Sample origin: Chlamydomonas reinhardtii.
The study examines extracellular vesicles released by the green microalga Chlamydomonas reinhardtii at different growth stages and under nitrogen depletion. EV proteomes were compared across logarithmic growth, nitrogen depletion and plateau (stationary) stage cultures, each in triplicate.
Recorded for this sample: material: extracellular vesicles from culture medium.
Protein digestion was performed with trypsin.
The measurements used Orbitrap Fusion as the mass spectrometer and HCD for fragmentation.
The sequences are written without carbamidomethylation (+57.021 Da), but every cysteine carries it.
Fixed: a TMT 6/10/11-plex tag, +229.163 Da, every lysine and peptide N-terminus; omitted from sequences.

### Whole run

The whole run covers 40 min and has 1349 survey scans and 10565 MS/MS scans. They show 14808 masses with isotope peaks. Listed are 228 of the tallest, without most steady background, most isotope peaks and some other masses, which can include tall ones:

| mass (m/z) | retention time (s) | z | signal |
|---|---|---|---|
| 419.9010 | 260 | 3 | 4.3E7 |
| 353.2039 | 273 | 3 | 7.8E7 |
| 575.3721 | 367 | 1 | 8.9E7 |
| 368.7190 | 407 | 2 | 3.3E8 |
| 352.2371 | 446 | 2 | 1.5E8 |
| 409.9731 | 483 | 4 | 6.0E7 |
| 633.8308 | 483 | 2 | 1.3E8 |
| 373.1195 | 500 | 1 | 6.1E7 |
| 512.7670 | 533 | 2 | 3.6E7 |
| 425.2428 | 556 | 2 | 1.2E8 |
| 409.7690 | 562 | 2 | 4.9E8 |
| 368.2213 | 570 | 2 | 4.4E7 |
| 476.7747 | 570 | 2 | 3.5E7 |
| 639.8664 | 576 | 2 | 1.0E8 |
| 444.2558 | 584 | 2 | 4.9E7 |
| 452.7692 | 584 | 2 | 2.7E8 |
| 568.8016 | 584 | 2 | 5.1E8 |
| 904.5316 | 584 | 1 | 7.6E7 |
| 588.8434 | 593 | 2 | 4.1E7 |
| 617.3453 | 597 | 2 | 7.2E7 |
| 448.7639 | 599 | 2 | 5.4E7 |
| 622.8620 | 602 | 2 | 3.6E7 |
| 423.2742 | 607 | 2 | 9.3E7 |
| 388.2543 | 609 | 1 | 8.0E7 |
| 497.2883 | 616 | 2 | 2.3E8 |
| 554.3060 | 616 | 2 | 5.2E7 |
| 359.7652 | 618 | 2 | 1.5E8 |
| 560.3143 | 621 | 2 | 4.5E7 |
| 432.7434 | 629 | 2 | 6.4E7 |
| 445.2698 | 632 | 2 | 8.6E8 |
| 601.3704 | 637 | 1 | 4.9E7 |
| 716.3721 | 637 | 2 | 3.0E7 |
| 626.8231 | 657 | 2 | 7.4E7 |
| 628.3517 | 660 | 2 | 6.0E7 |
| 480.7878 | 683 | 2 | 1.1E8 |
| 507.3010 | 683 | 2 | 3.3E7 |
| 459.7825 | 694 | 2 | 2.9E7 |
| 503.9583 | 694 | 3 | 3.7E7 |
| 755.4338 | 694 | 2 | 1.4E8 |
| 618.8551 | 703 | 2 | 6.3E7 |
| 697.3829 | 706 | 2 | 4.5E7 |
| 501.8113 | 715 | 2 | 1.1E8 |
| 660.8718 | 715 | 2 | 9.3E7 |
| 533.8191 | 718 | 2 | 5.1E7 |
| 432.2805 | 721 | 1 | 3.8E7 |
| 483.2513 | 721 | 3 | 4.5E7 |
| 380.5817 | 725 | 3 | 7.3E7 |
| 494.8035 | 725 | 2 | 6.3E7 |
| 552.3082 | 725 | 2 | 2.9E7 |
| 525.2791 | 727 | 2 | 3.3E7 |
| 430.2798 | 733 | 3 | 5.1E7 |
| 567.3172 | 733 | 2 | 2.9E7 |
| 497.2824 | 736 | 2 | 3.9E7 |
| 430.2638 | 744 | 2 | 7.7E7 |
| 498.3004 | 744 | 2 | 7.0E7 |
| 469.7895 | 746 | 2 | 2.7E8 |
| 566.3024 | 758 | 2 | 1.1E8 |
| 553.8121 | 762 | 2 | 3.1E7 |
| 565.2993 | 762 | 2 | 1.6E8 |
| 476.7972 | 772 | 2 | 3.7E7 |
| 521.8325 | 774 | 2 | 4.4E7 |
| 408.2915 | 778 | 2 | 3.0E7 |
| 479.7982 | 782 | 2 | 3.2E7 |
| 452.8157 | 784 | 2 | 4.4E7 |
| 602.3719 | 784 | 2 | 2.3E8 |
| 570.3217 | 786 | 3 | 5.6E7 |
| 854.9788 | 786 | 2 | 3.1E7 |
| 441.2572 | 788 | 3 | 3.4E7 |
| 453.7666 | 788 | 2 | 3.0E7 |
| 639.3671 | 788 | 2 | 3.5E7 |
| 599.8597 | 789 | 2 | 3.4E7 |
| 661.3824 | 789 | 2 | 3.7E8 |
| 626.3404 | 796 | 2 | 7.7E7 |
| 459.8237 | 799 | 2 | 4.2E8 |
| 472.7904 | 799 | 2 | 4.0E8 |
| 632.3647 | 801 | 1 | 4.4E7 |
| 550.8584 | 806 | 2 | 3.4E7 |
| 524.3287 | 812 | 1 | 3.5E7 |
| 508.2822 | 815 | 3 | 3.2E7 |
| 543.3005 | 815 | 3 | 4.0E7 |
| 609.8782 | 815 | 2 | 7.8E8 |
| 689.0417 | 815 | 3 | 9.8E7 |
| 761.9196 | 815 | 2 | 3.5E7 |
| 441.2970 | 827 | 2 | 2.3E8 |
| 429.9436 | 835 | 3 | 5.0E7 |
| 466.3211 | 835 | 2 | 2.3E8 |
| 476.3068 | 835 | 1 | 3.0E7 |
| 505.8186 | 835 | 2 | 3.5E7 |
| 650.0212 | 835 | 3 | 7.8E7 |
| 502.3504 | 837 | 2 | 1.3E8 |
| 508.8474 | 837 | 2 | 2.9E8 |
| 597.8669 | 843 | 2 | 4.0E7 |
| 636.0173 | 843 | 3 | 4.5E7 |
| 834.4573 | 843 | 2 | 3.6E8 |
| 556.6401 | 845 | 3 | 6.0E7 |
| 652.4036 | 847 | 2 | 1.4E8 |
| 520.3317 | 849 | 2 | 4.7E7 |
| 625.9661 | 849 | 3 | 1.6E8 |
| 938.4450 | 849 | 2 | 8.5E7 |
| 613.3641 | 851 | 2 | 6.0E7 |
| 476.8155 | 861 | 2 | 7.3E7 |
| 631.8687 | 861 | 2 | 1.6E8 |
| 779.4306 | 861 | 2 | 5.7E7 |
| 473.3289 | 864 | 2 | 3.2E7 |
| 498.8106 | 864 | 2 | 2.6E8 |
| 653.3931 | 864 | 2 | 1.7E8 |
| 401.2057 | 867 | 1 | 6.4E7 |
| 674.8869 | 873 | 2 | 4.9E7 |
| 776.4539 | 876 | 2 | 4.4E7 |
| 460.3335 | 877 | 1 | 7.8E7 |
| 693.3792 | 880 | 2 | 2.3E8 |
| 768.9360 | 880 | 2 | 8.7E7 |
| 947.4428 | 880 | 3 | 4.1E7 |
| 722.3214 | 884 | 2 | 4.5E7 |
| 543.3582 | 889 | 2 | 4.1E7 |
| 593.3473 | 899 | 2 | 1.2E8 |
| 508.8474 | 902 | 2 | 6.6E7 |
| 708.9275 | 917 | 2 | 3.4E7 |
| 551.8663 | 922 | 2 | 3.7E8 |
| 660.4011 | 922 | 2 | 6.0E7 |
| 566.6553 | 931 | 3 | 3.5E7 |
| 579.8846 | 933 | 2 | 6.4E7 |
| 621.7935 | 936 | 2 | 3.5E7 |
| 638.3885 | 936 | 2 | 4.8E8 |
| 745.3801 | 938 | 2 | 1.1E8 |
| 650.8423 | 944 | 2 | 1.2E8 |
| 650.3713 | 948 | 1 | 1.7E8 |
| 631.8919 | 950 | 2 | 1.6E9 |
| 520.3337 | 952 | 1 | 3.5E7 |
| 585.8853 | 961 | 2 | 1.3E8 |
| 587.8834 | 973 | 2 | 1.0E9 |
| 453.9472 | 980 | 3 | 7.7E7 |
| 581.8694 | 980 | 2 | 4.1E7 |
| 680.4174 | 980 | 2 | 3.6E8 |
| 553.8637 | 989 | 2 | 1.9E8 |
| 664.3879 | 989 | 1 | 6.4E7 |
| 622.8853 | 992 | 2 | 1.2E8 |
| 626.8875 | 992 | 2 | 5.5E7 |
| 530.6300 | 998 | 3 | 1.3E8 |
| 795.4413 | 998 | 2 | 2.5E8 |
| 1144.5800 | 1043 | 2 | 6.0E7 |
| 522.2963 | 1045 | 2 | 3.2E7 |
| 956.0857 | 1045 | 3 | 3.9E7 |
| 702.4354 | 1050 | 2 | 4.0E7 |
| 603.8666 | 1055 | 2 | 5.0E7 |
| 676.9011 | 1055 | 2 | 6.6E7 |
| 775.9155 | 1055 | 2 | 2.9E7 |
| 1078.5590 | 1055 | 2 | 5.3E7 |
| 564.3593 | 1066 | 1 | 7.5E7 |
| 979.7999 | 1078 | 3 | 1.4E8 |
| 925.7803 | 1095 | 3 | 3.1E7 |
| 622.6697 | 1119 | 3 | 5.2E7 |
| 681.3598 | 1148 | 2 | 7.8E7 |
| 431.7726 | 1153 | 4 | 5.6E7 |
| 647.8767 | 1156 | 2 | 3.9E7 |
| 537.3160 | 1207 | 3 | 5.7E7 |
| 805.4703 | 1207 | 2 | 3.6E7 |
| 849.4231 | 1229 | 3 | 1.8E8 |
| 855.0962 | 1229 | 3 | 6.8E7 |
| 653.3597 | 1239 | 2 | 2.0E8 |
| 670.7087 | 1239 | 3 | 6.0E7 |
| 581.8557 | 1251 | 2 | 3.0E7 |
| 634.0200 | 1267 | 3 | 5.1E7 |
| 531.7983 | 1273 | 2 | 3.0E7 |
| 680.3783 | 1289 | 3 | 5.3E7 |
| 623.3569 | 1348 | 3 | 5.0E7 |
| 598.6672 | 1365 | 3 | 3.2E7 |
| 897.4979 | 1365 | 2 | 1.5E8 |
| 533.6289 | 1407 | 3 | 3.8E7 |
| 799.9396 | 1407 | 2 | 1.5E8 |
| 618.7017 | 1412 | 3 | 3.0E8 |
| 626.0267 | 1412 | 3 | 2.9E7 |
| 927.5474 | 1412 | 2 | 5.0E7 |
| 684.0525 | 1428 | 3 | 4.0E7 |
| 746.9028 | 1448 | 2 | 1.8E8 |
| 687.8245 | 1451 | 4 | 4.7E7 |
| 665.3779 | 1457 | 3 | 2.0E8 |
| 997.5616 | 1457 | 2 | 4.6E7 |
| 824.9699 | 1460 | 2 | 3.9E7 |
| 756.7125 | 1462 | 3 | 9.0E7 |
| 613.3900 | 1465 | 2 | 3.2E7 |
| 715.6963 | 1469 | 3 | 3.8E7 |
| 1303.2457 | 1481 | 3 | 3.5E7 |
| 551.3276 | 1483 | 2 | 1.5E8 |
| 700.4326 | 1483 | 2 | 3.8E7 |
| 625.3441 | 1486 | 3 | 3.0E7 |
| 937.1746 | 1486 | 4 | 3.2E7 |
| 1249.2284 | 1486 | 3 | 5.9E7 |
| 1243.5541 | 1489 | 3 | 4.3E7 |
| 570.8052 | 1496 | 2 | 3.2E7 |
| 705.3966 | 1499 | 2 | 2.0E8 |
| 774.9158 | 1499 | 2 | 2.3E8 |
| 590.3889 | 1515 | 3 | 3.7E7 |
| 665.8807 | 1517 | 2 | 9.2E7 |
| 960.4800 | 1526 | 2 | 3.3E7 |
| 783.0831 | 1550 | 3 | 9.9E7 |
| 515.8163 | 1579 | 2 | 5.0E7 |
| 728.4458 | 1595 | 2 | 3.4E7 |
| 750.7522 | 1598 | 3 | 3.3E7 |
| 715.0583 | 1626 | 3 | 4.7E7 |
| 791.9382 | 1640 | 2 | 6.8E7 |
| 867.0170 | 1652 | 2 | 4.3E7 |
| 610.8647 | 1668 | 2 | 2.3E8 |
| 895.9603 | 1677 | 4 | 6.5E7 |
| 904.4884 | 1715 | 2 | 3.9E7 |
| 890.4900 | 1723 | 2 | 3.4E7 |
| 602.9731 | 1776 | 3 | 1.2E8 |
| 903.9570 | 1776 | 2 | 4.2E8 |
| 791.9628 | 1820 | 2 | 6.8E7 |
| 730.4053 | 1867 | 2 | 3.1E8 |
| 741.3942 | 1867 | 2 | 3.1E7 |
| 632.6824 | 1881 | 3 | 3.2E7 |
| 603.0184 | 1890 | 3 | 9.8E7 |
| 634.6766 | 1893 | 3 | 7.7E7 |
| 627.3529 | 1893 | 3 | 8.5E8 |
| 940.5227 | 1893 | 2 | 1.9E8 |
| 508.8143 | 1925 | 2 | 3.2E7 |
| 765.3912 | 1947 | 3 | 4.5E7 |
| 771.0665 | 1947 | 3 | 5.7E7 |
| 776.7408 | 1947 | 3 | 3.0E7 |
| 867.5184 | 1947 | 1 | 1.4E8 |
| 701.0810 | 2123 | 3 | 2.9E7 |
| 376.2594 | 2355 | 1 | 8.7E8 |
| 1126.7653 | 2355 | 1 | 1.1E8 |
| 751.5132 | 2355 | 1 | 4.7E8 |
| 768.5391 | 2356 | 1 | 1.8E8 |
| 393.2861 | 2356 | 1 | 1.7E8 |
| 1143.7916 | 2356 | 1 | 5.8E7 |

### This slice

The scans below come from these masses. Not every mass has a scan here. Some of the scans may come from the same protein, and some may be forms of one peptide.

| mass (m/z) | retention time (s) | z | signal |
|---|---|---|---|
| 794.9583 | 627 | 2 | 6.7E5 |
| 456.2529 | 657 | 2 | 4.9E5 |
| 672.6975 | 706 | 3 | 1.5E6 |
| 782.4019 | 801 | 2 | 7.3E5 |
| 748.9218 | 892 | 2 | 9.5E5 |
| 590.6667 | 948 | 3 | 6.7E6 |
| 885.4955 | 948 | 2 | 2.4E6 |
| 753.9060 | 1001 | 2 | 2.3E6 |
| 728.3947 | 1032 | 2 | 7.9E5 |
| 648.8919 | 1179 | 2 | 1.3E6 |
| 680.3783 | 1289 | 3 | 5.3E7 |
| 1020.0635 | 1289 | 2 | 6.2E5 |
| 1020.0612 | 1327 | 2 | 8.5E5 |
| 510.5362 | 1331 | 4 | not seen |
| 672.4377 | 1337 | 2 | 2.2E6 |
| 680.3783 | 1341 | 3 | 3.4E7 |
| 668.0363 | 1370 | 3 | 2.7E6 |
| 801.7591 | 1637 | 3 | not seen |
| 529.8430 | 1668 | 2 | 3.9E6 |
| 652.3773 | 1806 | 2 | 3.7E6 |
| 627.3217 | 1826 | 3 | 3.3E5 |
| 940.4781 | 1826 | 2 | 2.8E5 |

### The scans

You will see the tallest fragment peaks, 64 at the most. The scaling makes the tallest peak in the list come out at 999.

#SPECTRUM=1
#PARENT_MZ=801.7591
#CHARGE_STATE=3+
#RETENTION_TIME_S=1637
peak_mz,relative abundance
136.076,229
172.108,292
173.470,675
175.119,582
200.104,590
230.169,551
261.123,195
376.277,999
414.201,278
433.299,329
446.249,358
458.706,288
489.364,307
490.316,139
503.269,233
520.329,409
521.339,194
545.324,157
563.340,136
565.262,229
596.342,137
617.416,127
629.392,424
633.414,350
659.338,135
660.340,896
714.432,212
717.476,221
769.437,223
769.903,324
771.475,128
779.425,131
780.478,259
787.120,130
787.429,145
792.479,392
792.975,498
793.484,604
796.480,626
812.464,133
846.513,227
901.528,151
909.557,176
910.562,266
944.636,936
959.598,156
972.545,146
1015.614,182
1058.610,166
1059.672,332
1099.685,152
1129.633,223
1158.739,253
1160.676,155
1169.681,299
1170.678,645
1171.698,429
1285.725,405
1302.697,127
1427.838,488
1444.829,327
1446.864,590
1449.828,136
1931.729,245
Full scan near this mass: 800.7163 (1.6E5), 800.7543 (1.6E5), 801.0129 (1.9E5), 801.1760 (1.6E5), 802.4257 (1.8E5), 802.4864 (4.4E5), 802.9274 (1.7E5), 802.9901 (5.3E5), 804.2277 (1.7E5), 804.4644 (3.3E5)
Peak annotations:
m/z 376.277: y1
m/z 489.364: y2
m/z 717.476: y4
m/z 846.513: y5
m/z 959.598: y6
m/z 1160.676: y8
m/z 458.706: b5++
m/z 565.262: b7++
m/z 230.169: whole tag
Sequences that fit: {"NM[Oxidation]CHQVNINSLEEVIK selected as M+1": "very likely, 90%"}
Protein: Eukaryotic translation initiation factor 3 subunit A (CHLRE_13g564250v5, A0A2K3CZ51)

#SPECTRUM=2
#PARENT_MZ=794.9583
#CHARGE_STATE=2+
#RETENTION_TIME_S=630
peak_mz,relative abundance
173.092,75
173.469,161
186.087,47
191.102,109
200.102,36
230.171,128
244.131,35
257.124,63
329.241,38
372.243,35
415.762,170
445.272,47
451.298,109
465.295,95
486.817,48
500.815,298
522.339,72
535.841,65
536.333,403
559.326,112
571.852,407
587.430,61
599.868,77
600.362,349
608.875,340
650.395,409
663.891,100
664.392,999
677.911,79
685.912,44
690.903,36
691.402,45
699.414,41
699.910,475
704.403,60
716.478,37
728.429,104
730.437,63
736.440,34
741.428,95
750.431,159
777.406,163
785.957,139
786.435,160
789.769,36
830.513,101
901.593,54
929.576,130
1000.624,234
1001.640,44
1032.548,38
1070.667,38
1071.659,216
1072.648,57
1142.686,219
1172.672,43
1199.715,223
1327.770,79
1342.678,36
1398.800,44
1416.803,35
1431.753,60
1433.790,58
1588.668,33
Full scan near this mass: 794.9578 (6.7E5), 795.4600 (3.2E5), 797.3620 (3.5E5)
Peak annotations:
m/z 191.102: y2
m/z 587.430: b1
m/z 830.513: b3
m/z 929.576: b4
m/z 1000.624: b5
m/z 1071.659: b6
m/z 536.333: b6++
m/z 1142.686: b7
m/z 571.852: b7++
m/z 1199.715: b8
m/z 600.362: b8++
m/z 1327.770: b9
m/z 664.392: b9++
m/z 1398.800: b10
m/z 699.910: b10++
m/z 750.431: b11++
m/z 173.092: y2-H2O
m/z 244.131: y3-H2O
m/z 690.903: b10-H2O++
m/z 691.402: b10-NH3++
m/z 741.428: b11-H2O++
m/z 901.593: a4
m/z 785.957: precursor-H2O++
m/z 786.435: precursor-NH3++
m/z 186.087: GQ internal
m/z 200.102: QA internal
m/z 257.124: AGQ internal
m/z 230.171: whole tag
Sequences that fit: {"KQN[Deamidated]VAAAGQATA": "toss-up, 55%", "KQ[Deamidated]NVAAAGQATA": "toss-up, 45%"}
Protein: Uncharacterized protein (CHLRE_09g392867v5, A0A2K3DCH9)

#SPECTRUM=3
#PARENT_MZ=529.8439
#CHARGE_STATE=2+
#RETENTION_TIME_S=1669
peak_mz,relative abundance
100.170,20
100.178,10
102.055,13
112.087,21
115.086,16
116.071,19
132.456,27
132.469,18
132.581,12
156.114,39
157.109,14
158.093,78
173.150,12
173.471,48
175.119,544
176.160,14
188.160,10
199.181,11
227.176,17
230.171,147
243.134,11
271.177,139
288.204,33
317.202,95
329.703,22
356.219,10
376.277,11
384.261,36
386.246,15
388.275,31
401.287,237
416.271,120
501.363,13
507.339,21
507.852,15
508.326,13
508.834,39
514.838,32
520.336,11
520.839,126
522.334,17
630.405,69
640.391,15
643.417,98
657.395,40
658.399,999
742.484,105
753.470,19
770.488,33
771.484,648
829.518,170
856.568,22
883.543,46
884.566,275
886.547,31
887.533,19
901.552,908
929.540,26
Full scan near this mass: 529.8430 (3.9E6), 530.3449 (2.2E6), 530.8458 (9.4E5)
Peak annotations:
m/z 175.119: y1
m/z 288.204: y2
m/z 401.287: y3
m/z 643.417: y5
m/z 742.484: y6
m/z 317.202: b1
m/z 416.271: b2
m/z 658.399: b4
m/z 771.484: b5
m/z 884.566: b6
m/z 157.109: y1-H2O
m/z 158.093: y1-NH3
m/z 271.177: y2-NH3
m/z 384.261: y3-NH3
m/z 640.391: b4-H2O
m/z 753.470: b5-H2O
m/z 388.275: a2
m/z 501.363: a3
m/z 630.405: a4
m/z 856.568: a6
m/z 520.839: precursor-H2O++
m/z 199.181: IL-CO internal
m/z 227.176: IL internal
m/z 243.134: LE internal
m/z 356.219: LEI internal
m/z 102.055: Imm-E
m/z 112.087: Imm-R-NH3
m/z 230.171: whole tag
Sequences that fit: {"SVLEILR": "likely, 75%"}
Protein: Eukaryotic translation initiation factor 3 subunit A (CHLRE_13g564250v5, A0A2K3CZ51), if the peptide is right

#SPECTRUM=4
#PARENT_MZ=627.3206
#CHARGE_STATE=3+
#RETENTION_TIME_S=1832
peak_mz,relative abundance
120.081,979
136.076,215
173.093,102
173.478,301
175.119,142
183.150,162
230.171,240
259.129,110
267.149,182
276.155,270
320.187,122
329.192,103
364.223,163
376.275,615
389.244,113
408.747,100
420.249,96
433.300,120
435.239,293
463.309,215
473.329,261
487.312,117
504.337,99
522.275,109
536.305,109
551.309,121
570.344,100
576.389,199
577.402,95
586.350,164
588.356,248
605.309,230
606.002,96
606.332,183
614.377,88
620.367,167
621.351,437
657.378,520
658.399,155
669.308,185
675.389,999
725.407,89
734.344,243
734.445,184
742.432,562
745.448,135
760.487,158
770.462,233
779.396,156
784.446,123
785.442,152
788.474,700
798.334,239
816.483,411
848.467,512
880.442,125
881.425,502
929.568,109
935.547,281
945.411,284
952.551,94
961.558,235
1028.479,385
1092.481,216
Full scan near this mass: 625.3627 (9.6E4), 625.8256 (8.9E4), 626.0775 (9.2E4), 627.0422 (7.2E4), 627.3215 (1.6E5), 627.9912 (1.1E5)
Peak annotations:
m/z 175.119: y1
m/z 435.239: y3
m/z 669.308: y5
m/z 798.334: y6
m/z 945.411: y7
m/z 1092.481: y8
m/z 487.312: b3
m/z 588.356: b4
m/z 675.389: b5
m/z 788.474: b6
m/z 935.547: b7
m/z 605.309: y5-CH4SO
m/z 734.344: y6-CH4SO
m/z 1028.479: y8-CH4SO
m/z 570.344: b4-H2O
m/z 657.378: b5-H2O
m/z 770.462: b6-H2O
m/z 120.081: Imm-F
m/z 136.076: Imm-Y
m/z 230.171: whole tag
Sequences that fit: {"VSATSIFFESM[Oxidation]PYR": "near certain, 99%"}
Protein: Serine hydroxymethyltransferase (CHLRE_09g411900v5, A8J4R9)

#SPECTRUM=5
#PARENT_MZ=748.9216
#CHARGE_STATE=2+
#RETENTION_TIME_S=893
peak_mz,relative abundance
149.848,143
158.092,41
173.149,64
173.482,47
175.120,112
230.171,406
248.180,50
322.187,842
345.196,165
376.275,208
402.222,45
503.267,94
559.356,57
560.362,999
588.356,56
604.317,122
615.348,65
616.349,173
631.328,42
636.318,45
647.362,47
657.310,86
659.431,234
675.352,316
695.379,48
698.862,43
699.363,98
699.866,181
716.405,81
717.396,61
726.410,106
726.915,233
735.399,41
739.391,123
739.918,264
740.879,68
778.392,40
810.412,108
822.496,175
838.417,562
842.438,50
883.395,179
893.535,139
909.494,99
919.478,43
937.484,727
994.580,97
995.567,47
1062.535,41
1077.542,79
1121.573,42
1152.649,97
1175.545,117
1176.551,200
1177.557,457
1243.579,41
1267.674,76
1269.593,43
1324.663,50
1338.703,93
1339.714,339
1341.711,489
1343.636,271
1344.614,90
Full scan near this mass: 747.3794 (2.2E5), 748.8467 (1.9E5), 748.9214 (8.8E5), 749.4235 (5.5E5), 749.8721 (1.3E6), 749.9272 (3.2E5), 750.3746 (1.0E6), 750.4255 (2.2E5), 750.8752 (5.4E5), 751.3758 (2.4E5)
Peak annotations:
m/z 376.275: y1
m/z 560.362: y3
m/z 659.431: y4
m/z 822.496: y5
m/z 893.535: y6
m/z 994.580: y7
m/z 1152.649: y9
m/z 345.196: b1
m/z 402.222: b2
m/z 503.267: b3
m/z 604.317: b4
m/z 675.352: b5
m/z 838.417: b6
m/z 937.484: b7
m/z 1121.573: b9
m/z 919.478: b7-H2O
m/z 647.362: a5
m/z 909.494: a7
m/z 739.918: precursor-H2O++
m/z 230.171: whole tag
Sequences that fit: {"DGTTAYVPSK": "near certain, 99%"}
Protein: Uncharacterized protein (CHLRE_09g392867v5, A0A2K3DCH9)

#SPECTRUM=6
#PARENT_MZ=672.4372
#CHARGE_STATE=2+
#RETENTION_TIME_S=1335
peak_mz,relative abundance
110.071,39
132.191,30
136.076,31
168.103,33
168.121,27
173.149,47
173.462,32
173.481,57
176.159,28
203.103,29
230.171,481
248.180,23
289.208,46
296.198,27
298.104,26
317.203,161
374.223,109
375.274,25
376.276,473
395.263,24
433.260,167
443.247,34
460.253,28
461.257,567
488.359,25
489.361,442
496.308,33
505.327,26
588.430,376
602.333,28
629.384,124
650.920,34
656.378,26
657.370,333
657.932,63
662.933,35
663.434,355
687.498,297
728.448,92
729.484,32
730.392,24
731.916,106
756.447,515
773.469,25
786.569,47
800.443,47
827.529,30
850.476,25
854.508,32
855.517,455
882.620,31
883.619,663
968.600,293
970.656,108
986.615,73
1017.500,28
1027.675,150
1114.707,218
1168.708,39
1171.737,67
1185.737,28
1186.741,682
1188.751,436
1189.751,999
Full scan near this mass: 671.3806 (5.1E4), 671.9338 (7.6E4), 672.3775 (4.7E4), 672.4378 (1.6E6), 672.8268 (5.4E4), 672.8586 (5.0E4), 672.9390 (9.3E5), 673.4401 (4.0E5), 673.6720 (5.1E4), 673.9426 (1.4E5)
Peak annotations:
m/z 376.276: y1
m/z 489.361: y2
m/z 588.430: y3
m/z 687.498: y4
m/z 786.569: y5
m/z 883.619: y6
m/z 970.656: y7
m/z 1027.675: y8
m/z 317.203: b1
m/z 374.223: b2
m/z 461.257: b3
m/z 756.447: b6
m/z 855.517: b7
m/z 968.600: b8
m/z 443.247: b3-H2O
m/z 289.208: a1
m/z 433.260: a3
m/z 728.448: a6
m/z 663.434: precursor-H2O++
m/z 296.198: PVV internal
m/z 395.263: PVVV internal
m/z 230.171: whole tag
Sequences that fit: {"SGSPVVVLK": "near certain, 99%"}
Protein: glucose-6-phosphate 1-epimerase (Q9M6D7)

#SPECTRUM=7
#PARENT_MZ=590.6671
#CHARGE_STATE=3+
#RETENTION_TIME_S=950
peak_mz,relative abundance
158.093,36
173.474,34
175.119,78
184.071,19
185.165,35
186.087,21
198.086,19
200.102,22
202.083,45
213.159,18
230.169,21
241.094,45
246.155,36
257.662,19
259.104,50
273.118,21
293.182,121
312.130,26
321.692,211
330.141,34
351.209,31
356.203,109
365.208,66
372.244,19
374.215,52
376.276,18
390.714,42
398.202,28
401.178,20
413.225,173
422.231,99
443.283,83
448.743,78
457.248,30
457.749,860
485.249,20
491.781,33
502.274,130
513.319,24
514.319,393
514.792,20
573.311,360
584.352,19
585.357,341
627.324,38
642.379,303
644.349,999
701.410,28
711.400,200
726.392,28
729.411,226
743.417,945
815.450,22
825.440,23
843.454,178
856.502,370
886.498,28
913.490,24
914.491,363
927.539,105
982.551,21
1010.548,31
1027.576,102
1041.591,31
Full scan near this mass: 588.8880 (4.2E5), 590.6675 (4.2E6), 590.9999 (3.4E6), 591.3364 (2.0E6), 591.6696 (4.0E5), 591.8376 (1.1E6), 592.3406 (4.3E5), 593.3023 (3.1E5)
Peak annotations:
m/z 175.119: y1
m/z 246.155: y2
m/z 374.215: y3
m/z 502.274: y4
m/z 573.311: y5
m/z 644.349: y6
m/z 743.417: y7
m/z 856.502: y8
m/z 927.539: y9
m/z 1041.591: y10
m/z 372.244: b2
m/z 443.283: b3
m/z 514.319: b4
m/z 585.357: b5
m/z 642.379: b6
m/z 729.411: b7
m/z 843.454: b8
m/z 914.491: b9
m/z 1027.576: b10
m/z 158.093: y1-NH3
m/z 356.203: y3-H2O
m/z 485.249: y4-NH3
m/z 627.324: y6-NH3
m/z 726.392: y7-NH3
m/z 711.400: b7-H2O
m/z 825.440: b8-H2O
m/z 1010.548: b10-NH3
m/z 886.498: a9
m/z 184.071: SN-H2O internal
m/z 185.165: LV-CO internal
m/z 186.087: NA internal
m/z 200.102: AQ internal
m/z 202.083: SN internal
m/z 213.159: LV internal
m/z 241.094: GSN-H2O internal
m/z 259.104: GSN internal
m/z 273.118: SNA internal
m/z 330.141: AGSN internal
m/z 230.169: whole tag
Sequences that fit: {"AAAAAGSNALVAAQQAR": "near certain, 99%"}
Protein: Uncharacterized protein (CHLRE_09g392867v5, A0A2K3DCH9)

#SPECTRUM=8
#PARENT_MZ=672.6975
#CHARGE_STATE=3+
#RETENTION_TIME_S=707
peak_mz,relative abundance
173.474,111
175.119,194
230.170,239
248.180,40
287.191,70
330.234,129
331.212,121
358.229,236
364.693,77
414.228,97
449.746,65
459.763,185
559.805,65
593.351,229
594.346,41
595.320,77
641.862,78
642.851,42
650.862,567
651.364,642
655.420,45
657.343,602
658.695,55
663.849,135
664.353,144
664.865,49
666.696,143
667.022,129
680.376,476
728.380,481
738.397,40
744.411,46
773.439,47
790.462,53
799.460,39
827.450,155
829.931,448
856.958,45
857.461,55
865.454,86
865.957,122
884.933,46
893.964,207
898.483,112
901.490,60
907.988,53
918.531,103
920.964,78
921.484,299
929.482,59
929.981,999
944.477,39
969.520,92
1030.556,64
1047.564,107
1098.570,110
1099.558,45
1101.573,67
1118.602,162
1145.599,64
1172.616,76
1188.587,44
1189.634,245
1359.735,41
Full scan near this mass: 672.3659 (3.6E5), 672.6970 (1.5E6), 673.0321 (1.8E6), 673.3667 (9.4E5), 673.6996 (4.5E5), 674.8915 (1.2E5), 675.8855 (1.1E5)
Peak annotations:
m/z 175.119: y1
m/z 331.212: y3++
m/z 790.462: y4
m/z 918.531: y5
m/z 459.763: y5++
m/z 1047.564: y6
m/z 1118.602: y7
m/z 559.805: y7++
m/z 1189.634: y8
m/z 595.320: y8++
m/z 1359.735: y10
m/z 680.376: y10++
m/z 829.931: y13++
m/z 865.454: y14++
m/z 287.191: b1
m/z 358.229: b2
m/z 657.343: b5
m/z 728.380: b6
m/z 827.450: b7
m/z 898.483: b8
m/z 969.520: b9
m/z 1098.570: b10
m/z 856.958: b13++
m/z 921.484: b14++
m/z 773.439: y4-NH3
m/z 901.490: y5-NH3
m/z 1101.573: y7-NH3
m/z 1172.616: y8-NH3
m/z 330.234: a2
m/z 666.696: precursor-H2O+++
m/z 667.022: precursor-NH3+++
m/z 744.411: EQEK internal
m/z 230.170: whole tag
m/z 857.461: b13++ iso1
m/z 865.957: y14++ iso1
Sequences that fit: {"GAPSDAVAAEQEKER": "near certain, 99%"}
Protein: Eukaryotic translation initiation factor 3 subunit A (CHLRE_13g564250v5, A0A2K3CZ51)

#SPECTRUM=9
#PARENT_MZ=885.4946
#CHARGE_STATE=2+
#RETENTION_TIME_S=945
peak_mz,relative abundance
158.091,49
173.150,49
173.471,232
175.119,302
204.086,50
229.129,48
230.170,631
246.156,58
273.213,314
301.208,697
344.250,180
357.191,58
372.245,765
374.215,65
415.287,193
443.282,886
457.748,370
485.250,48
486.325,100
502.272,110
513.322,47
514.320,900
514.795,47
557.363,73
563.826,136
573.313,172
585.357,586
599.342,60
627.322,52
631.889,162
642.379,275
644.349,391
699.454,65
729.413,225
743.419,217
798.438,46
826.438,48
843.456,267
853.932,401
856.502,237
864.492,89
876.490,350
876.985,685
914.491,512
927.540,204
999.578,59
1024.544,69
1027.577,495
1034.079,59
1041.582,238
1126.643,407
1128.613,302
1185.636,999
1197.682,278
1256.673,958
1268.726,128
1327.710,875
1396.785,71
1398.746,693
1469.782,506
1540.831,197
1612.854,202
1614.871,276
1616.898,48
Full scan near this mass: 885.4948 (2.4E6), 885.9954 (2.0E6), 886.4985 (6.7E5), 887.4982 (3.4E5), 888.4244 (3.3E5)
The same neutral mass as scan 7, at another charge and at about the same time. The peaks in common include scan 7's y3, y4, y5, y6, y7, y8, y9 and y10.
Peak annotations:
m/z 175.119: y1
m/z 246.156: y2
m/z 374.215: y3
m/z 502.272: y4
m/z 573.313: y5
m/z 644.349: y6
m/z 743.419: y7
m/z 856.502: y8
m/z 927.540: y9
m/z 1041.582: y10
m/z 1128.613: y11
m/z 1185.636: y12
m/z 1256.673: y13
m/z 1327.710: y14
m/z 1398.746: y15
m/z 1469.782: y16
m/z 301.208: b1
m/z 372.245: b2
m/z 443.282: b3
m/z 514.320: b4
m/z 585.357: b5
m/z 642.379: b6
m/z 729.413: b7
m/z 843.456: b8
m/z 914.491: b9
m/z 1027.577: b10
m/z 1126.643: b11
m/z 1197.682: b12
m/z 1268.726: b13
m/z 1396.785: b14
m/z 158.091: y1-NH3
m/z 229.129: y2-NH3
m/z 357.191: y3-NH3
m/z 485.250: y4-NH3
m/z 627.322: y6-NH3
m/z 273.213: a1
m/z 344.250: a2
m/z 415.287: a3
m/z 486.325: a4
m/z 557.363: a5
m/z 999.578: a10
m/z 876.490: precursor-H2O++
m/z 876.985: precursor-NH3++
m/z 230.170: whole tag
Sequences that fit: {"AAAAAGSNALVAAQQAR": "near certain, 99%"}
Protein: Uncharacterized protein (CHLRE_09g392867v5, A0A2K3DCH9)

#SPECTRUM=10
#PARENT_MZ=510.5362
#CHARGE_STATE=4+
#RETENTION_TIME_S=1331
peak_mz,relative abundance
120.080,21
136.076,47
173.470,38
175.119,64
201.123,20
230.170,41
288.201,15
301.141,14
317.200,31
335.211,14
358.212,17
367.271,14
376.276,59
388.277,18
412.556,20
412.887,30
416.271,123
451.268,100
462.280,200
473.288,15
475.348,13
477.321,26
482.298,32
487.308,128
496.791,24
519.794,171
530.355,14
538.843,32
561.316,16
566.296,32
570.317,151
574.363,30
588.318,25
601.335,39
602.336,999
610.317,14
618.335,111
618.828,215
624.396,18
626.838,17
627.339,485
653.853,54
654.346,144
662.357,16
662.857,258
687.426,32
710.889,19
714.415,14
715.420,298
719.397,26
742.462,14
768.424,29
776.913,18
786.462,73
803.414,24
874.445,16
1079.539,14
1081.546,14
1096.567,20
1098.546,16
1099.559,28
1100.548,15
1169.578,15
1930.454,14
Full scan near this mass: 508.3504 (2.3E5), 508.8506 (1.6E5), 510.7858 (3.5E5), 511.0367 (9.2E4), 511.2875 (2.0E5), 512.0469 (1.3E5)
Peak annotations:
m/z 175.119: y1
m/z 288.201: y2
m/z 451.268: y3
m/z 566.296: y4
m/z 462.280: y5++
m/z 519.794: y6++
m/z 570.317: y7++
m/z 627.339: y8++
m/z 662.857: y9++
m/z 719.397: y10++
m/z 776.913: y11++
m/z 317.200: b1
m/z 416.271: b2
m/z 487.308: b3
m/z 602.336: b4
m/z 715.420: b5
m/z 786.462: b6
m/z 561.316: y7-H2O++
m/z 618.335: y8-H2O++
m/z 618.828: y8-NH3++
m/z 653.853: y9-H2O++
m/z 654.346: y9-NH3++
m/z 710.889: y10-NH3++
m/z 388.277: a2
m/z 687.426: a5
m/z 588.318: N[Deamidated]KD internal
m/z 136.076: Imm-Y
m/z 230.170: whole tag
Sequences that fit: {"SVADLANTN[Deamidated]KDYLR": "near certain, 99%"}
Protein: Uncharacterized protein (CHLRE_09g392867v5, A0A2K3DCH9)

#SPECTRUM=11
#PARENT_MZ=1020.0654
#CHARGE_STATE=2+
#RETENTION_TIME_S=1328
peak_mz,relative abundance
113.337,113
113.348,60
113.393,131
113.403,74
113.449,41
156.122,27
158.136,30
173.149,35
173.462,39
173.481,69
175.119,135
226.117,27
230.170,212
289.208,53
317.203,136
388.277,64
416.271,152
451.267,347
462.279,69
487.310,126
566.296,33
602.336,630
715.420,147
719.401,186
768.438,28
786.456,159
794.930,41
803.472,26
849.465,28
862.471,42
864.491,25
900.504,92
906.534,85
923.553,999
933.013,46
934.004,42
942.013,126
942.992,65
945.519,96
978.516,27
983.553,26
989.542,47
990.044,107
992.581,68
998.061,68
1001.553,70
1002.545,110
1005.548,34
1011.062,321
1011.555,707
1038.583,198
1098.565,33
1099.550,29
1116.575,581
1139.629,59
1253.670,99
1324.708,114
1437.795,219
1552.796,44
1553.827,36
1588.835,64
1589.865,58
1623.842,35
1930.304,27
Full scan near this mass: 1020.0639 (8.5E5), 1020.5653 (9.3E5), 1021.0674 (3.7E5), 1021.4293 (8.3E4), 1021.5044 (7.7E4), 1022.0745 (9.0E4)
The same neutral mass as scan 10, at another charge and at about the same time. Recurring here: that scan's b3, b4, b5, b6, y1, y3, y4 and y10++.
Peak annotations:
m/z 175.119: y1
m/z 451.267: y3
m/z 566.296: y4
m/z 923.553: y5
m/z 1038.583: y6
m/z 1139.629: y7
m/z 1253.670: y8
m/z 1324.708: y9
m/z 1437.795: y10
m/z 719.401: y10++
m/z 1623.842: y12
m/z 317.203: b1
m/z 416.271: b2
m/z 487.310: b3
m/z 602.336: b4
m/z 715.420: b5
m/z 786.456: b6
m/z 900.504: b7
m/z 1001.553: b8
m/z 1116.575: b9
m/z 794.930: b11++
m/z 933.013: b13++
m/z 906.534: y5-NH3
m/z 768.438: b6-H2O
m/z 1098.565: b9-H2O
m/z 1099.550: b9-NH3
m/z 289.208: a1
m/z 388.277: a2
m/z 1011.062: precursor-H2O++
m/z 1011.555: precursor-NH3++
m/z 230.170: whole tag
Sequences that fit: {"SVADLANTN[Deamidated]KDYLR": "near certain, 99%"}
Protein: Uncharacterized protein (CHLRE_09g392867v5, A0A2K3DCH9)

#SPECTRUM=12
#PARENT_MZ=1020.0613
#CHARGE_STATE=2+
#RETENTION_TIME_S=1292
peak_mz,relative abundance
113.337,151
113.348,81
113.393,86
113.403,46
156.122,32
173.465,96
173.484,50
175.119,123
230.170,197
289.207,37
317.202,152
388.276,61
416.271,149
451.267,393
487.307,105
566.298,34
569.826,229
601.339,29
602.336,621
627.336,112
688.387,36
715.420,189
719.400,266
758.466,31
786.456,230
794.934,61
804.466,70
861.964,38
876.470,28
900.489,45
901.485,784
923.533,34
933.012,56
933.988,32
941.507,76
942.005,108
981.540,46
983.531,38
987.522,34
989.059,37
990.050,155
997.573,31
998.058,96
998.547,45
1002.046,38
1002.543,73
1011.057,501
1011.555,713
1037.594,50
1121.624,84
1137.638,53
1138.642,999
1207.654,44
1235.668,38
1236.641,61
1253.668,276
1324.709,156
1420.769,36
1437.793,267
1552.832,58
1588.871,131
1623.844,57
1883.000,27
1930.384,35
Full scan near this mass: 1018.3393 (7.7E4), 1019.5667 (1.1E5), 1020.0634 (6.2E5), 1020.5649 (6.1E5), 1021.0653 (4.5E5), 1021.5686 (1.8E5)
Same neutral mass as scan 10, in a different charge state. A modification may sit on another residue here, which would move the fragments between the two sites. Recurring here: that scan's b4, b5, b6, y1, y3, y4, y8++ and y10++.
Peak annotations:
m/z 175.119: y1
m/z 451.267: y3
m/z 566.298: y4
m/z 1037.594: y6
m/z 1138.642: y7
m/z 569.826: y7++
m/z 1253.668: y8
m/z 627.336: y8++
m/z 1324.709: y9
m/z 1437.793: y10
m/z 719.400: y10++
m/z 1552.832: y11
m/z 1623.844: y12
m/z 861.964: y13++
m/z 317.202: b1
m/z 416.271: b2
m/z 487.307: b3
m/z 602.336: b4
m/z 715.420: b5
m/z 786.456: b6
m/z 901.485: b7
m/z 1002.543: b8
m/z 1588.871: b11
m/z 794.934: b11++
m/z 876.470: b12++
m/z 933.012: b13++
m/z 1121.624: y7-NH3
m/z 1235.668: y8-H2O
m/z 1236.641: y8-NH3
m/z 1420.769: y10-NH3
m/z 289.207: a1
m/z 388.276: a2
m/z 758.466: a6
m/z 1011.057: precursor-H2O++
m/z 1011.555: precursor-NH3++
m/z 688.387: N[Deamidated]TNK internal
m/z 230.170: whole tag
Sequences that fit: {"SVADLAN[Deamidated]TNKDYLR": "near certain, 99%"}
Protein: Uncharacterized protein (CHLRE_09g392867v5, A0A2K3DCH9)

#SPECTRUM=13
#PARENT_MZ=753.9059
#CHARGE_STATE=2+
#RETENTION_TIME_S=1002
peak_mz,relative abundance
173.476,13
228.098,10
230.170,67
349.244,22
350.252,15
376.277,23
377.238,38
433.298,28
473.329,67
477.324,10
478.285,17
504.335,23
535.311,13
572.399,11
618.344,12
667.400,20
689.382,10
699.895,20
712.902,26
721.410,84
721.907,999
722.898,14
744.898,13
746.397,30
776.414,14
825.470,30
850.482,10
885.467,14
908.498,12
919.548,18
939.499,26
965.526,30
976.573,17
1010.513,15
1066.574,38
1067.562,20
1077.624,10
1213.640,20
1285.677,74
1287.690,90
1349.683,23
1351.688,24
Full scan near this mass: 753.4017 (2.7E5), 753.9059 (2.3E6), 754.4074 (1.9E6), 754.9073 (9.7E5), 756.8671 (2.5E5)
Peak annotations:
m/z 376.277: y1
m/z 433.298: y2
m/z 504.335: y3
m/z 667.400: y4
m/z 825.470: y6
m/z 377.238: b1
m/z 478.285: b2
m/z 535.311: b3
m/z 965.526: y8-CH4SO
m/z 1066.574: y9-CH4SO
m/z 618.344: b4-CH4SO
m/z 689.382: b5-CH4SO
m/z 776.414: b6-CH4SO
m/z 1010.513: b8-CH4SO
m/z 349.244: a1
m/z 721.907: precursor-CH4SO++
m/z 744.898: precursor-H2O++
m/z 230.170: whole tag
Sequences that fit: {"FTGM[Oxidation]ASYAGK": "very likely, 90%"}
Protein: Uncharacterized protein (CHLRE_09g392867v5, A0A2K3DCH9)

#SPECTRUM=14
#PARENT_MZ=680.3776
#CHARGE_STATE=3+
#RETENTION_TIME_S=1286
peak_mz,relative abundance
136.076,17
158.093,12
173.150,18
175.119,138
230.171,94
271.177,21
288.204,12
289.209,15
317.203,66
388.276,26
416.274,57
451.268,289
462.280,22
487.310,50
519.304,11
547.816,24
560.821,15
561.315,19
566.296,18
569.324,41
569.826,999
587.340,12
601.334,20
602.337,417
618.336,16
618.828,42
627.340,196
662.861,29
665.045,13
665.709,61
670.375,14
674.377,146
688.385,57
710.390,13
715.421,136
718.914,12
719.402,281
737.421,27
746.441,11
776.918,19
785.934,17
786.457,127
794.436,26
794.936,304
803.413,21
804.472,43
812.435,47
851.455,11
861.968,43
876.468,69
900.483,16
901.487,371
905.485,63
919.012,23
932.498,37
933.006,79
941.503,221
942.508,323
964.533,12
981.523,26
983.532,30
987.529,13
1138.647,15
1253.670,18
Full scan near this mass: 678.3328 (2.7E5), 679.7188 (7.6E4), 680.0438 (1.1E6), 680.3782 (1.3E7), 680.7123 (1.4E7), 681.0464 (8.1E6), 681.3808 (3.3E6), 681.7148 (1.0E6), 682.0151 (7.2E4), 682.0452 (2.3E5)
The same neutral mass as scan 12, in a different charge state and at about the same time. The peaks in common include that scan's y3, y4, y7, y7++, y8, y8++, y10++ and y13++.
Peak annotations:
m/z 175.119: y1
m/z 288.204: y2
m/z 451.268: y3
m/z 566.296: y4
m/z 462.280: y5++
m/z 519.304: y6++
m/z 1138.647: y7
m/z 569.826: y7++
m/z 1253.670: y8
m/z 627.340: y8++
m/z 662.861: y9++
m/z 719.402: y10++
m/z 776.918: y11++
m/z 812.435: y12++
m/z 861.968: y13++
m/z 317.203: b1
m/z 416.274: b2
m/z 487.310: b3
m/z 602.337: b4
m/z 715.421: b5
m/z 786.457: b6
m/z 901.487: b7
m/z 737.421: b10++
m/z 794.936: b11++
m/z 876.468: b12++
m/z 933.006: b13++
m/z 158.093: y1-NH3
m/z 271.177: y2-NH3
m/z 560.821: y7-H2O++
m/z 561.315: y7-NH3++
m/z 618.336: y8-H2O++
m/z 618.828: y8-NH3++
m/z 710.390: y10-H2O++
m/z 785.934: b11-H2O++
m/z 289.209: a1
m/z 388.276: a2
m/z 674.377: precursor-H2O+++
m/z 587.340: NKD internal
m/z 688.385: N[Deamidated]TNK internal
m/z 136.076: Imm-Y
m/z 230.171: whole tag
Sequences that fit: {"SVADLAN[Deamidated]TNKDYLR": "near certain, 99%"}
Protein: Uncharacterized protein (CHLRE_09g392867v5, A0A2K3DCH9)

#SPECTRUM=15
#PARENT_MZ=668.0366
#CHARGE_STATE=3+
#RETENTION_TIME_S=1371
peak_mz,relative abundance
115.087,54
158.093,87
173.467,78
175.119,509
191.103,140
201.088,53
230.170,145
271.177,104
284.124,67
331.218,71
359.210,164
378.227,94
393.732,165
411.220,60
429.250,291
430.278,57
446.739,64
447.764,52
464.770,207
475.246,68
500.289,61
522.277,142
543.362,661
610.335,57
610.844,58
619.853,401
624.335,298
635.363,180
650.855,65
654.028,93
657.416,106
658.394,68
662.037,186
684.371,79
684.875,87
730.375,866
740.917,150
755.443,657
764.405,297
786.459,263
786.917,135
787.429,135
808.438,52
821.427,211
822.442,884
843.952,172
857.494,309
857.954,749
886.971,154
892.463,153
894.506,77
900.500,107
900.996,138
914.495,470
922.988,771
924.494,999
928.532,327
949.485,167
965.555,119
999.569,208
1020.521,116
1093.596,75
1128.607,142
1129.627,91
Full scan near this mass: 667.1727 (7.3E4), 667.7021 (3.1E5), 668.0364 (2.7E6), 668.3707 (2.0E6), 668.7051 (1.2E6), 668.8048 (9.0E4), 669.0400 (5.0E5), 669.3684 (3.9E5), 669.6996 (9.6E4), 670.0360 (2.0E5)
Peak annotations:
m/z 175.119: y1
m/z 430.278: y4
m/z 543.362: y5
m/z 658.394: y6
m/z 755.443: y7
m/z 378.227: y7++
m/z 619.853: y13++
m/z 684.371: y14++
m/z 740.917: y15++
m/z 359.210: b1
m/z 522.277: b2
m/z 635.363: b3
m/z 764.405: b4
m/z 821.427: b5
m/z 892.463: b6
m/z 949.485: b7
m/z 1020.521: b8
m/z 624.335: b10++
m/z 730.375: b12++
m/z 786.917: b13++
m/z 822.442: b14++
m/z 857.954: b15++
m/z 914.495: b16++
m/z 158.093: y1-NH3
m/z 271.177: y2-NH3
m/z 447.764: y8-NH3++
m/z 965.555: y9-NH3
m/z 610.844: y13-H2O++
m/z 331.218: a1
m/z 662.037: precursor-H2O+++
m/z 230.170: whole tag
m/z 684.875: y14++ iso1
Sequences that fit: {"EYLEGAGAARPDIAALR": "near certain, 99%"}
Protein: Serine hydroxymethyltransferase (CHLRE_09g411900v5, A8J4R9)

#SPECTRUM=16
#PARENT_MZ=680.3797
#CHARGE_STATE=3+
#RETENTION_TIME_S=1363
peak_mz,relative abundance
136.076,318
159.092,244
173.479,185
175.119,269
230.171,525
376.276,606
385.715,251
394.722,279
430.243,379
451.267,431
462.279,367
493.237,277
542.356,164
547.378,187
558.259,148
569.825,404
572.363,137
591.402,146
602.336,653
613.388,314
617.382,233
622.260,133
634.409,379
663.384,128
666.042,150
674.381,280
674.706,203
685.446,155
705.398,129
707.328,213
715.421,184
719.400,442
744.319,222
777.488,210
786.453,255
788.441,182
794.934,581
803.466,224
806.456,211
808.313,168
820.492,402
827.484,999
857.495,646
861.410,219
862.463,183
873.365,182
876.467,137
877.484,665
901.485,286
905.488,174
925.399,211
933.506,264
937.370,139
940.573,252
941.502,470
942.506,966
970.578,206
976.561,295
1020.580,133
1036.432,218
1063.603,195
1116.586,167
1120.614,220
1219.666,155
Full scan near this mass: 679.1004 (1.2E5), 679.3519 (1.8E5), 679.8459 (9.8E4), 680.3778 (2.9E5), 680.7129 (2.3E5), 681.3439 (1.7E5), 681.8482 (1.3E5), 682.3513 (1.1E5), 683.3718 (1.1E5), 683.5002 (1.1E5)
The same neutral mass as scan 11, in a different charge state. A modification may sit on another residue here, which would move the fragments between the two sites. Shared peaks include scan 11's b4, b5, b6, b9, b11++, y1, y3 and y10++.
Peak annotations:
m/z 175.119: y1
m/z 451.267: y3
m/z 462.279: y5++
m/z 569.825: y7++
m/z 719.400: y10++
m/z 602.336: b4
m/z 715.421: b5
m/z 786.453: b6
m/z 901.485: b7
m/z 1116.586: b9
m/z 794.934: b11++
m/z 876.467: b12++
m/z 674.381: precursor-H2O+++
m/z 674.706: precursor-NH3+++
m/z 136.076: Imm-Y
m/z 230.171: whole tag
Sequences that fit: {"SVADLAN[Deamidated]TNKDYLR": "very likely, 95%"}
Protein: Uncharacterized protein (CHLRE_09g392867v5, A0A2K3DCH9)

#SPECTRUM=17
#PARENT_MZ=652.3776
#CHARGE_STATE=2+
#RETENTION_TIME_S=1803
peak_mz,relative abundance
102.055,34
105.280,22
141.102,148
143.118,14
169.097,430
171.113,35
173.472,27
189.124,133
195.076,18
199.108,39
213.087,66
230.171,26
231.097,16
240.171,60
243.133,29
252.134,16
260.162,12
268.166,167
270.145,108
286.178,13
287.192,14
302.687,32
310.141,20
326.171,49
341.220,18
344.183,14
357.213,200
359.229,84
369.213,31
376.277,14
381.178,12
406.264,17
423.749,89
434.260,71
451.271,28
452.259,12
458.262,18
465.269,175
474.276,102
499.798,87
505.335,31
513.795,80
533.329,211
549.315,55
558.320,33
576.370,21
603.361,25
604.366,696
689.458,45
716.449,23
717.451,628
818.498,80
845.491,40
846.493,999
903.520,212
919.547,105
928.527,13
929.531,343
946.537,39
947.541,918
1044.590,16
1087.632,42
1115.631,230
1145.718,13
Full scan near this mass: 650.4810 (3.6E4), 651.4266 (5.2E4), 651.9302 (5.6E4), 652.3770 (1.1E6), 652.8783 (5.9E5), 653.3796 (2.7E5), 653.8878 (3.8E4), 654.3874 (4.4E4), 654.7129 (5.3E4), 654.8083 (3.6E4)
Peak annotations:
m/z 189.124: y2
m/z 260.162: y3
m/z 357.213: y4
m/z 458.262: y5
m/z 287.192: b1
m/z 434.260: b2
m/z 533.329: b3
m/z 604.366: b4
m/z 717.451: b5
m/z 846.493: b6
m/z 947.541: b7
m/z 1044.590: b8
m/z 1115.631: b9
m/z 171.113: y2-H2O
m/z 929.531: b7-H2O
m/z 406.264: a2
m/z 505.335: a3
m/z 576.370: a4
m/z 689.458: a5
m/z 818.498: a6
m/z 919.547: a7
m/z 1087.632: a9
m/z 141.102: PA-CO internal
m/z 169.097: PA internal
m/z 199.108: TP internal
m/z 213.087: ET-H2O internal
m/z 231.097: ET internal
m/z 243.133: LE internal
m/z 252.134: TPA-H2O internal
m/z 268.166: PAV internal
m/z 270.145: TPA internal
m/z 326.171: LET-H2O internal
m/z 344.183: LET internal
m/z 369.213: TPAV internal
m/z 102.055: Imm-E
m/z 230.171: whole tag
Sequences that fit: {"GFVALETPAVA": "near certain, 99%"}
Protein: Uncharacterized protein (CHLRE_09g392867v5, A0A2K3DCH9)

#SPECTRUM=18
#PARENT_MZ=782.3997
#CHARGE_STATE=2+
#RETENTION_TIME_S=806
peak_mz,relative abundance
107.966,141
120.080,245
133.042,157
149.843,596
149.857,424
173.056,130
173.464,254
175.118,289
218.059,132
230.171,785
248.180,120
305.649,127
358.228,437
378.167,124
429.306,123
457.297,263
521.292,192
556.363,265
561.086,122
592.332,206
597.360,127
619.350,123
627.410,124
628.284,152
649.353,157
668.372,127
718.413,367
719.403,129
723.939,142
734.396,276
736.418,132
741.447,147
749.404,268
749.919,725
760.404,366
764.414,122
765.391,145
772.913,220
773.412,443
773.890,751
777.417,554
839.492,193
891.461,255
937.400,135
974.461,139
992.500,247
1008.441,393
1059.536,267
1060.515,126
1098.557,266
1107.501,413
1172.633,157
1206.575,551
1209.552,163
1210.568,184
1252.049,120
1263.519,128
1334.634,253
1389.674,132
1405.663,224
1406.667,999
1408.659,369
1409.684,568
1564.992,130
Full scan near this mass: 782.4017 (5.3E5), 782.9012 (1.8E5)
Peak annotations:
m/z 175.118: y1
m/z 937.400: y8
m/z 1008.441: y9
m/z 1107.501: y10
m/z 1206.575: y11
m/z 358.228: b1
m/z 457.297: b2
m/z 556.363: b3
m/z 627.410: b4
m/z 741.447: b5
m/z 1059.536: b8
m/z 1172.633: b9
m/z 1389.674: b11
m/z 429.306: a2
m/z 773.890: precursor-NH3++
m/z 133.042: Imm-C(cam)
m/z 230.171: whole tag
Sequences that fit: {"QVVANCSALCGR": "near certain, 99%"}
Protein: Serine hydroxymethyltransferase (CHLRE_09g411900v5, A8J4R9)

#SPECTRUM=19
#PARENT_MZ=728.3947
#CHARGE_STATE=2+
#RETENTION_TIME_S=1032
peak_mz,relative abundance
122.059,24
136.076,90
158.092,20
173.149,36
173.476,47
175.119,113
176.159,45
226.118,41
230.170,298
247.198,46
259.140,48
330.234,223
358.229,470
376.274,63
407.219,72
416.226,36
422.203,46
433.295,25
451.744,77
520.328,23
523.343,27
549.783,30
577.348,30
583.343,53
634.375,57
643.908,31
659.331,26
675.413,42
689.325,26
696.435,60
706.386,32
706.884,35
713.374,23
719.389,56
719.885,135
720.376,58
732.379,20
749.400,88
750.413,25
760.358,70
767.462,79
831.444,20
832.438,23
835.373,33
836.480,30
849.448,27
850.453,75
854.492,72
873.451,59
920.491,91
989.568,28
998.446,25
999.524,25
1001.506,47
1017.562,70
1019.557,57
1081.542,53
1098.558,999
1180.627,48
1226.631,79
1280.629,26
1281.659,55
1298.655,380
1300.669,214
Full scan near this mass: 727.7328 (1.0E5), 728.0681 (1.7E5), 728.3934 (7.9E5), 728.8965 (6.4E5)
Peak annotations:
m/z 175.119: y1
m/z 689.325: y5
m/z 760.358: y6
m/z 873.451: y7
m/z 1001.506: y8
m/z 1098.558: y9
m/z 549.783: y9++
m/z 358.229: b1
m/z 583.343: b3
m/z 696.435: b4
m/z 767.462: b5
m/z 854.492: b6
m/z 1017.562: b7
m/z 1180.627: b8
m/z 1281.659: b9
m/z 158.092: y1-NH3
m/z 259.140: y2-NH3
m/z 422.203: y3-NH3
m/z 1081.542: y9-NH3
m/z 836.480: b6-H2O
m/z 330.234: a1
m/z 989.568: a7
m/z 719.389: precursor-H2O++
m/z 719.885: precursor-NH3++
m/z 226.118: PQ internal
m/z 136.076: Imm-Y
m/z 230.170: whole tag
Sequences that fit: {"QPQLASYYTR": "near certain, 99%"}
Protein: Eukaryotic translation initiation factor 3 subunit A (CHLRE_13g564250v5, A0A2K3CZ51)

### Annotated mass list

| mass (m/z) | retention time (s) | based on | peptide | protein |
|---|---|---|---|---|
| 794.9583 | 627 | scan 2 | KQN[Deamidated]VAAAGQATA (site uncertain) | Uncharacterized protein (A0A2K3DCH9) |
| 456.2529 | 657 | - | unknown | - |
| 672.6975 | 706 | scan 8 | GAPSDAVAAEQEKER | Eukaryotic translation initiation factor 3 subunit A (A0A2K3CZ51) |
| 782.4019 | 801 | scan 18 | QVVANCSALCGR | Serine hydroxymethyltransferase (A8J4R9) |
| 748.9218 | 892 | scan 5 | DGTTAYVPSK | Uncharacterized protein (A0A2K3DCH9) |
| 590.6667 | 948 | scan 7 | AAAAAGSNALVAAQQAR | Uncharacterized protein (A0A2K3DCH9) |
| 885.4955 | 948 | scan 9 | AAAAAGSNALVAAQQAR | Uncharacterized protein (A0A2K3DCH9) |
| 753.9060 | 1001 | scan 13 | FTGM[Oxidation]ASYAGK | Uncharacterized protein (A0A2K3DCH9) |
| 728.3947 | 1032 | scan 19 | QPQLASYYTR | Eukaryotic translation initiation factor 3 subunit A (A0A2K3CZ51) |
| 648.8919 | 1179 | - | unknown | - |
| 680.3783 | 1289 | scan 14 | SVADLAN[Deamidated]TNKDYLR | Uncharacterized protein (A0A2K3DCH9) |
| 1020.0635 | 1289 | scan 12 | SVADLAN[Deamidated]TNKDYLR | Uncharacterized protein (A0A2K3DCH9) |
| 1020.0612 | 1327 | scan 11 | SVADLANTN[Deamidated]KDYLR | Uncharacterized protein (A0A2K3DCH9) |
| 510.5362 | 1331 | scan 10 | SVADLANTN[Deamidated]KDYLR | Uncharacterized protein (A0A2K3DCH9) |
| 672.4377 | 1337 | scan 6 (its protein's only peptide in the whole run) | SGSPVVVLK | glucose-6-phosphate 1-epimerase (Q9M6D7) (rests on one peptide) |
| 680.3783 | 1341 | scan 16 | SVADLAN[Deamidated]TNKDYLR | Uncharacterized protein (A0A2K3DCH9) |
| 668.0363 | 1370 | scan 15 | EYLEGAGAARPDIAALR | Serine hydroxymethyltransferase (A8J4R9) |
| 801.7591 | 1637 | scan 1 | NM[Oxidation]CHQVNINSLEEVIK selected as M+1 | Eukaryotic translation initiation factor 3 subunit A (A0A2K3CZ51) |
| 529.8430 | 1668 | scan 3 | SVLEILR (uncertain) | Eukaryotic translation initiation factor 3 subunit A (A0A2K3CZ51), if the peptide is right |
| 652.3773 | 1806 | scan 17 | GFVALETPAVA | Uncharacterized protein (A0A2K3DCH9) |
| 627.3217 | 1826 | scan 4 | VSATSIFFESM[Oxidation]PYR | Serine hydroxymethyltransferase (A8J4R9) |
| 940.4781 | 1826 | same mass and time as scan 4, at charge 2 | VSATSIFFESM[Oxidation]PYR | Serine hydroxymethyltransferase (A8J4R9) |

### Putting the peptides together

- Scans 1, 8 and 19: 3 peptides of Eukaryotic translation initiation factor 3 subunit A (CHLRE_13g564250v5, A0A2K3CZ51). These scans cover residues 83-98, 273-282 and 346-360 of its 1033 residues. Scan 3 may belong here too.
- Scans 2, 5, 7, 9, 10, 11, 12, 13, 14, 16 and 17: 6 peptides of Uncharacterized protein (CHLRE_09g392867v5, A0A2K3DCH9). These scans cover residues 3850-3859, 4026-4035, 4084-4097, 4123-4133, 4238-4254 and 4378-4389 of its 4389 residues.
- Scans 4, 15 and 18: 3 peptides of Serine hydroxymethyltransferase (CHLRE_09g411900v5, A8J4R9). These scans cover residues 181-194, 336-347 and 456-472 of its 487 residues.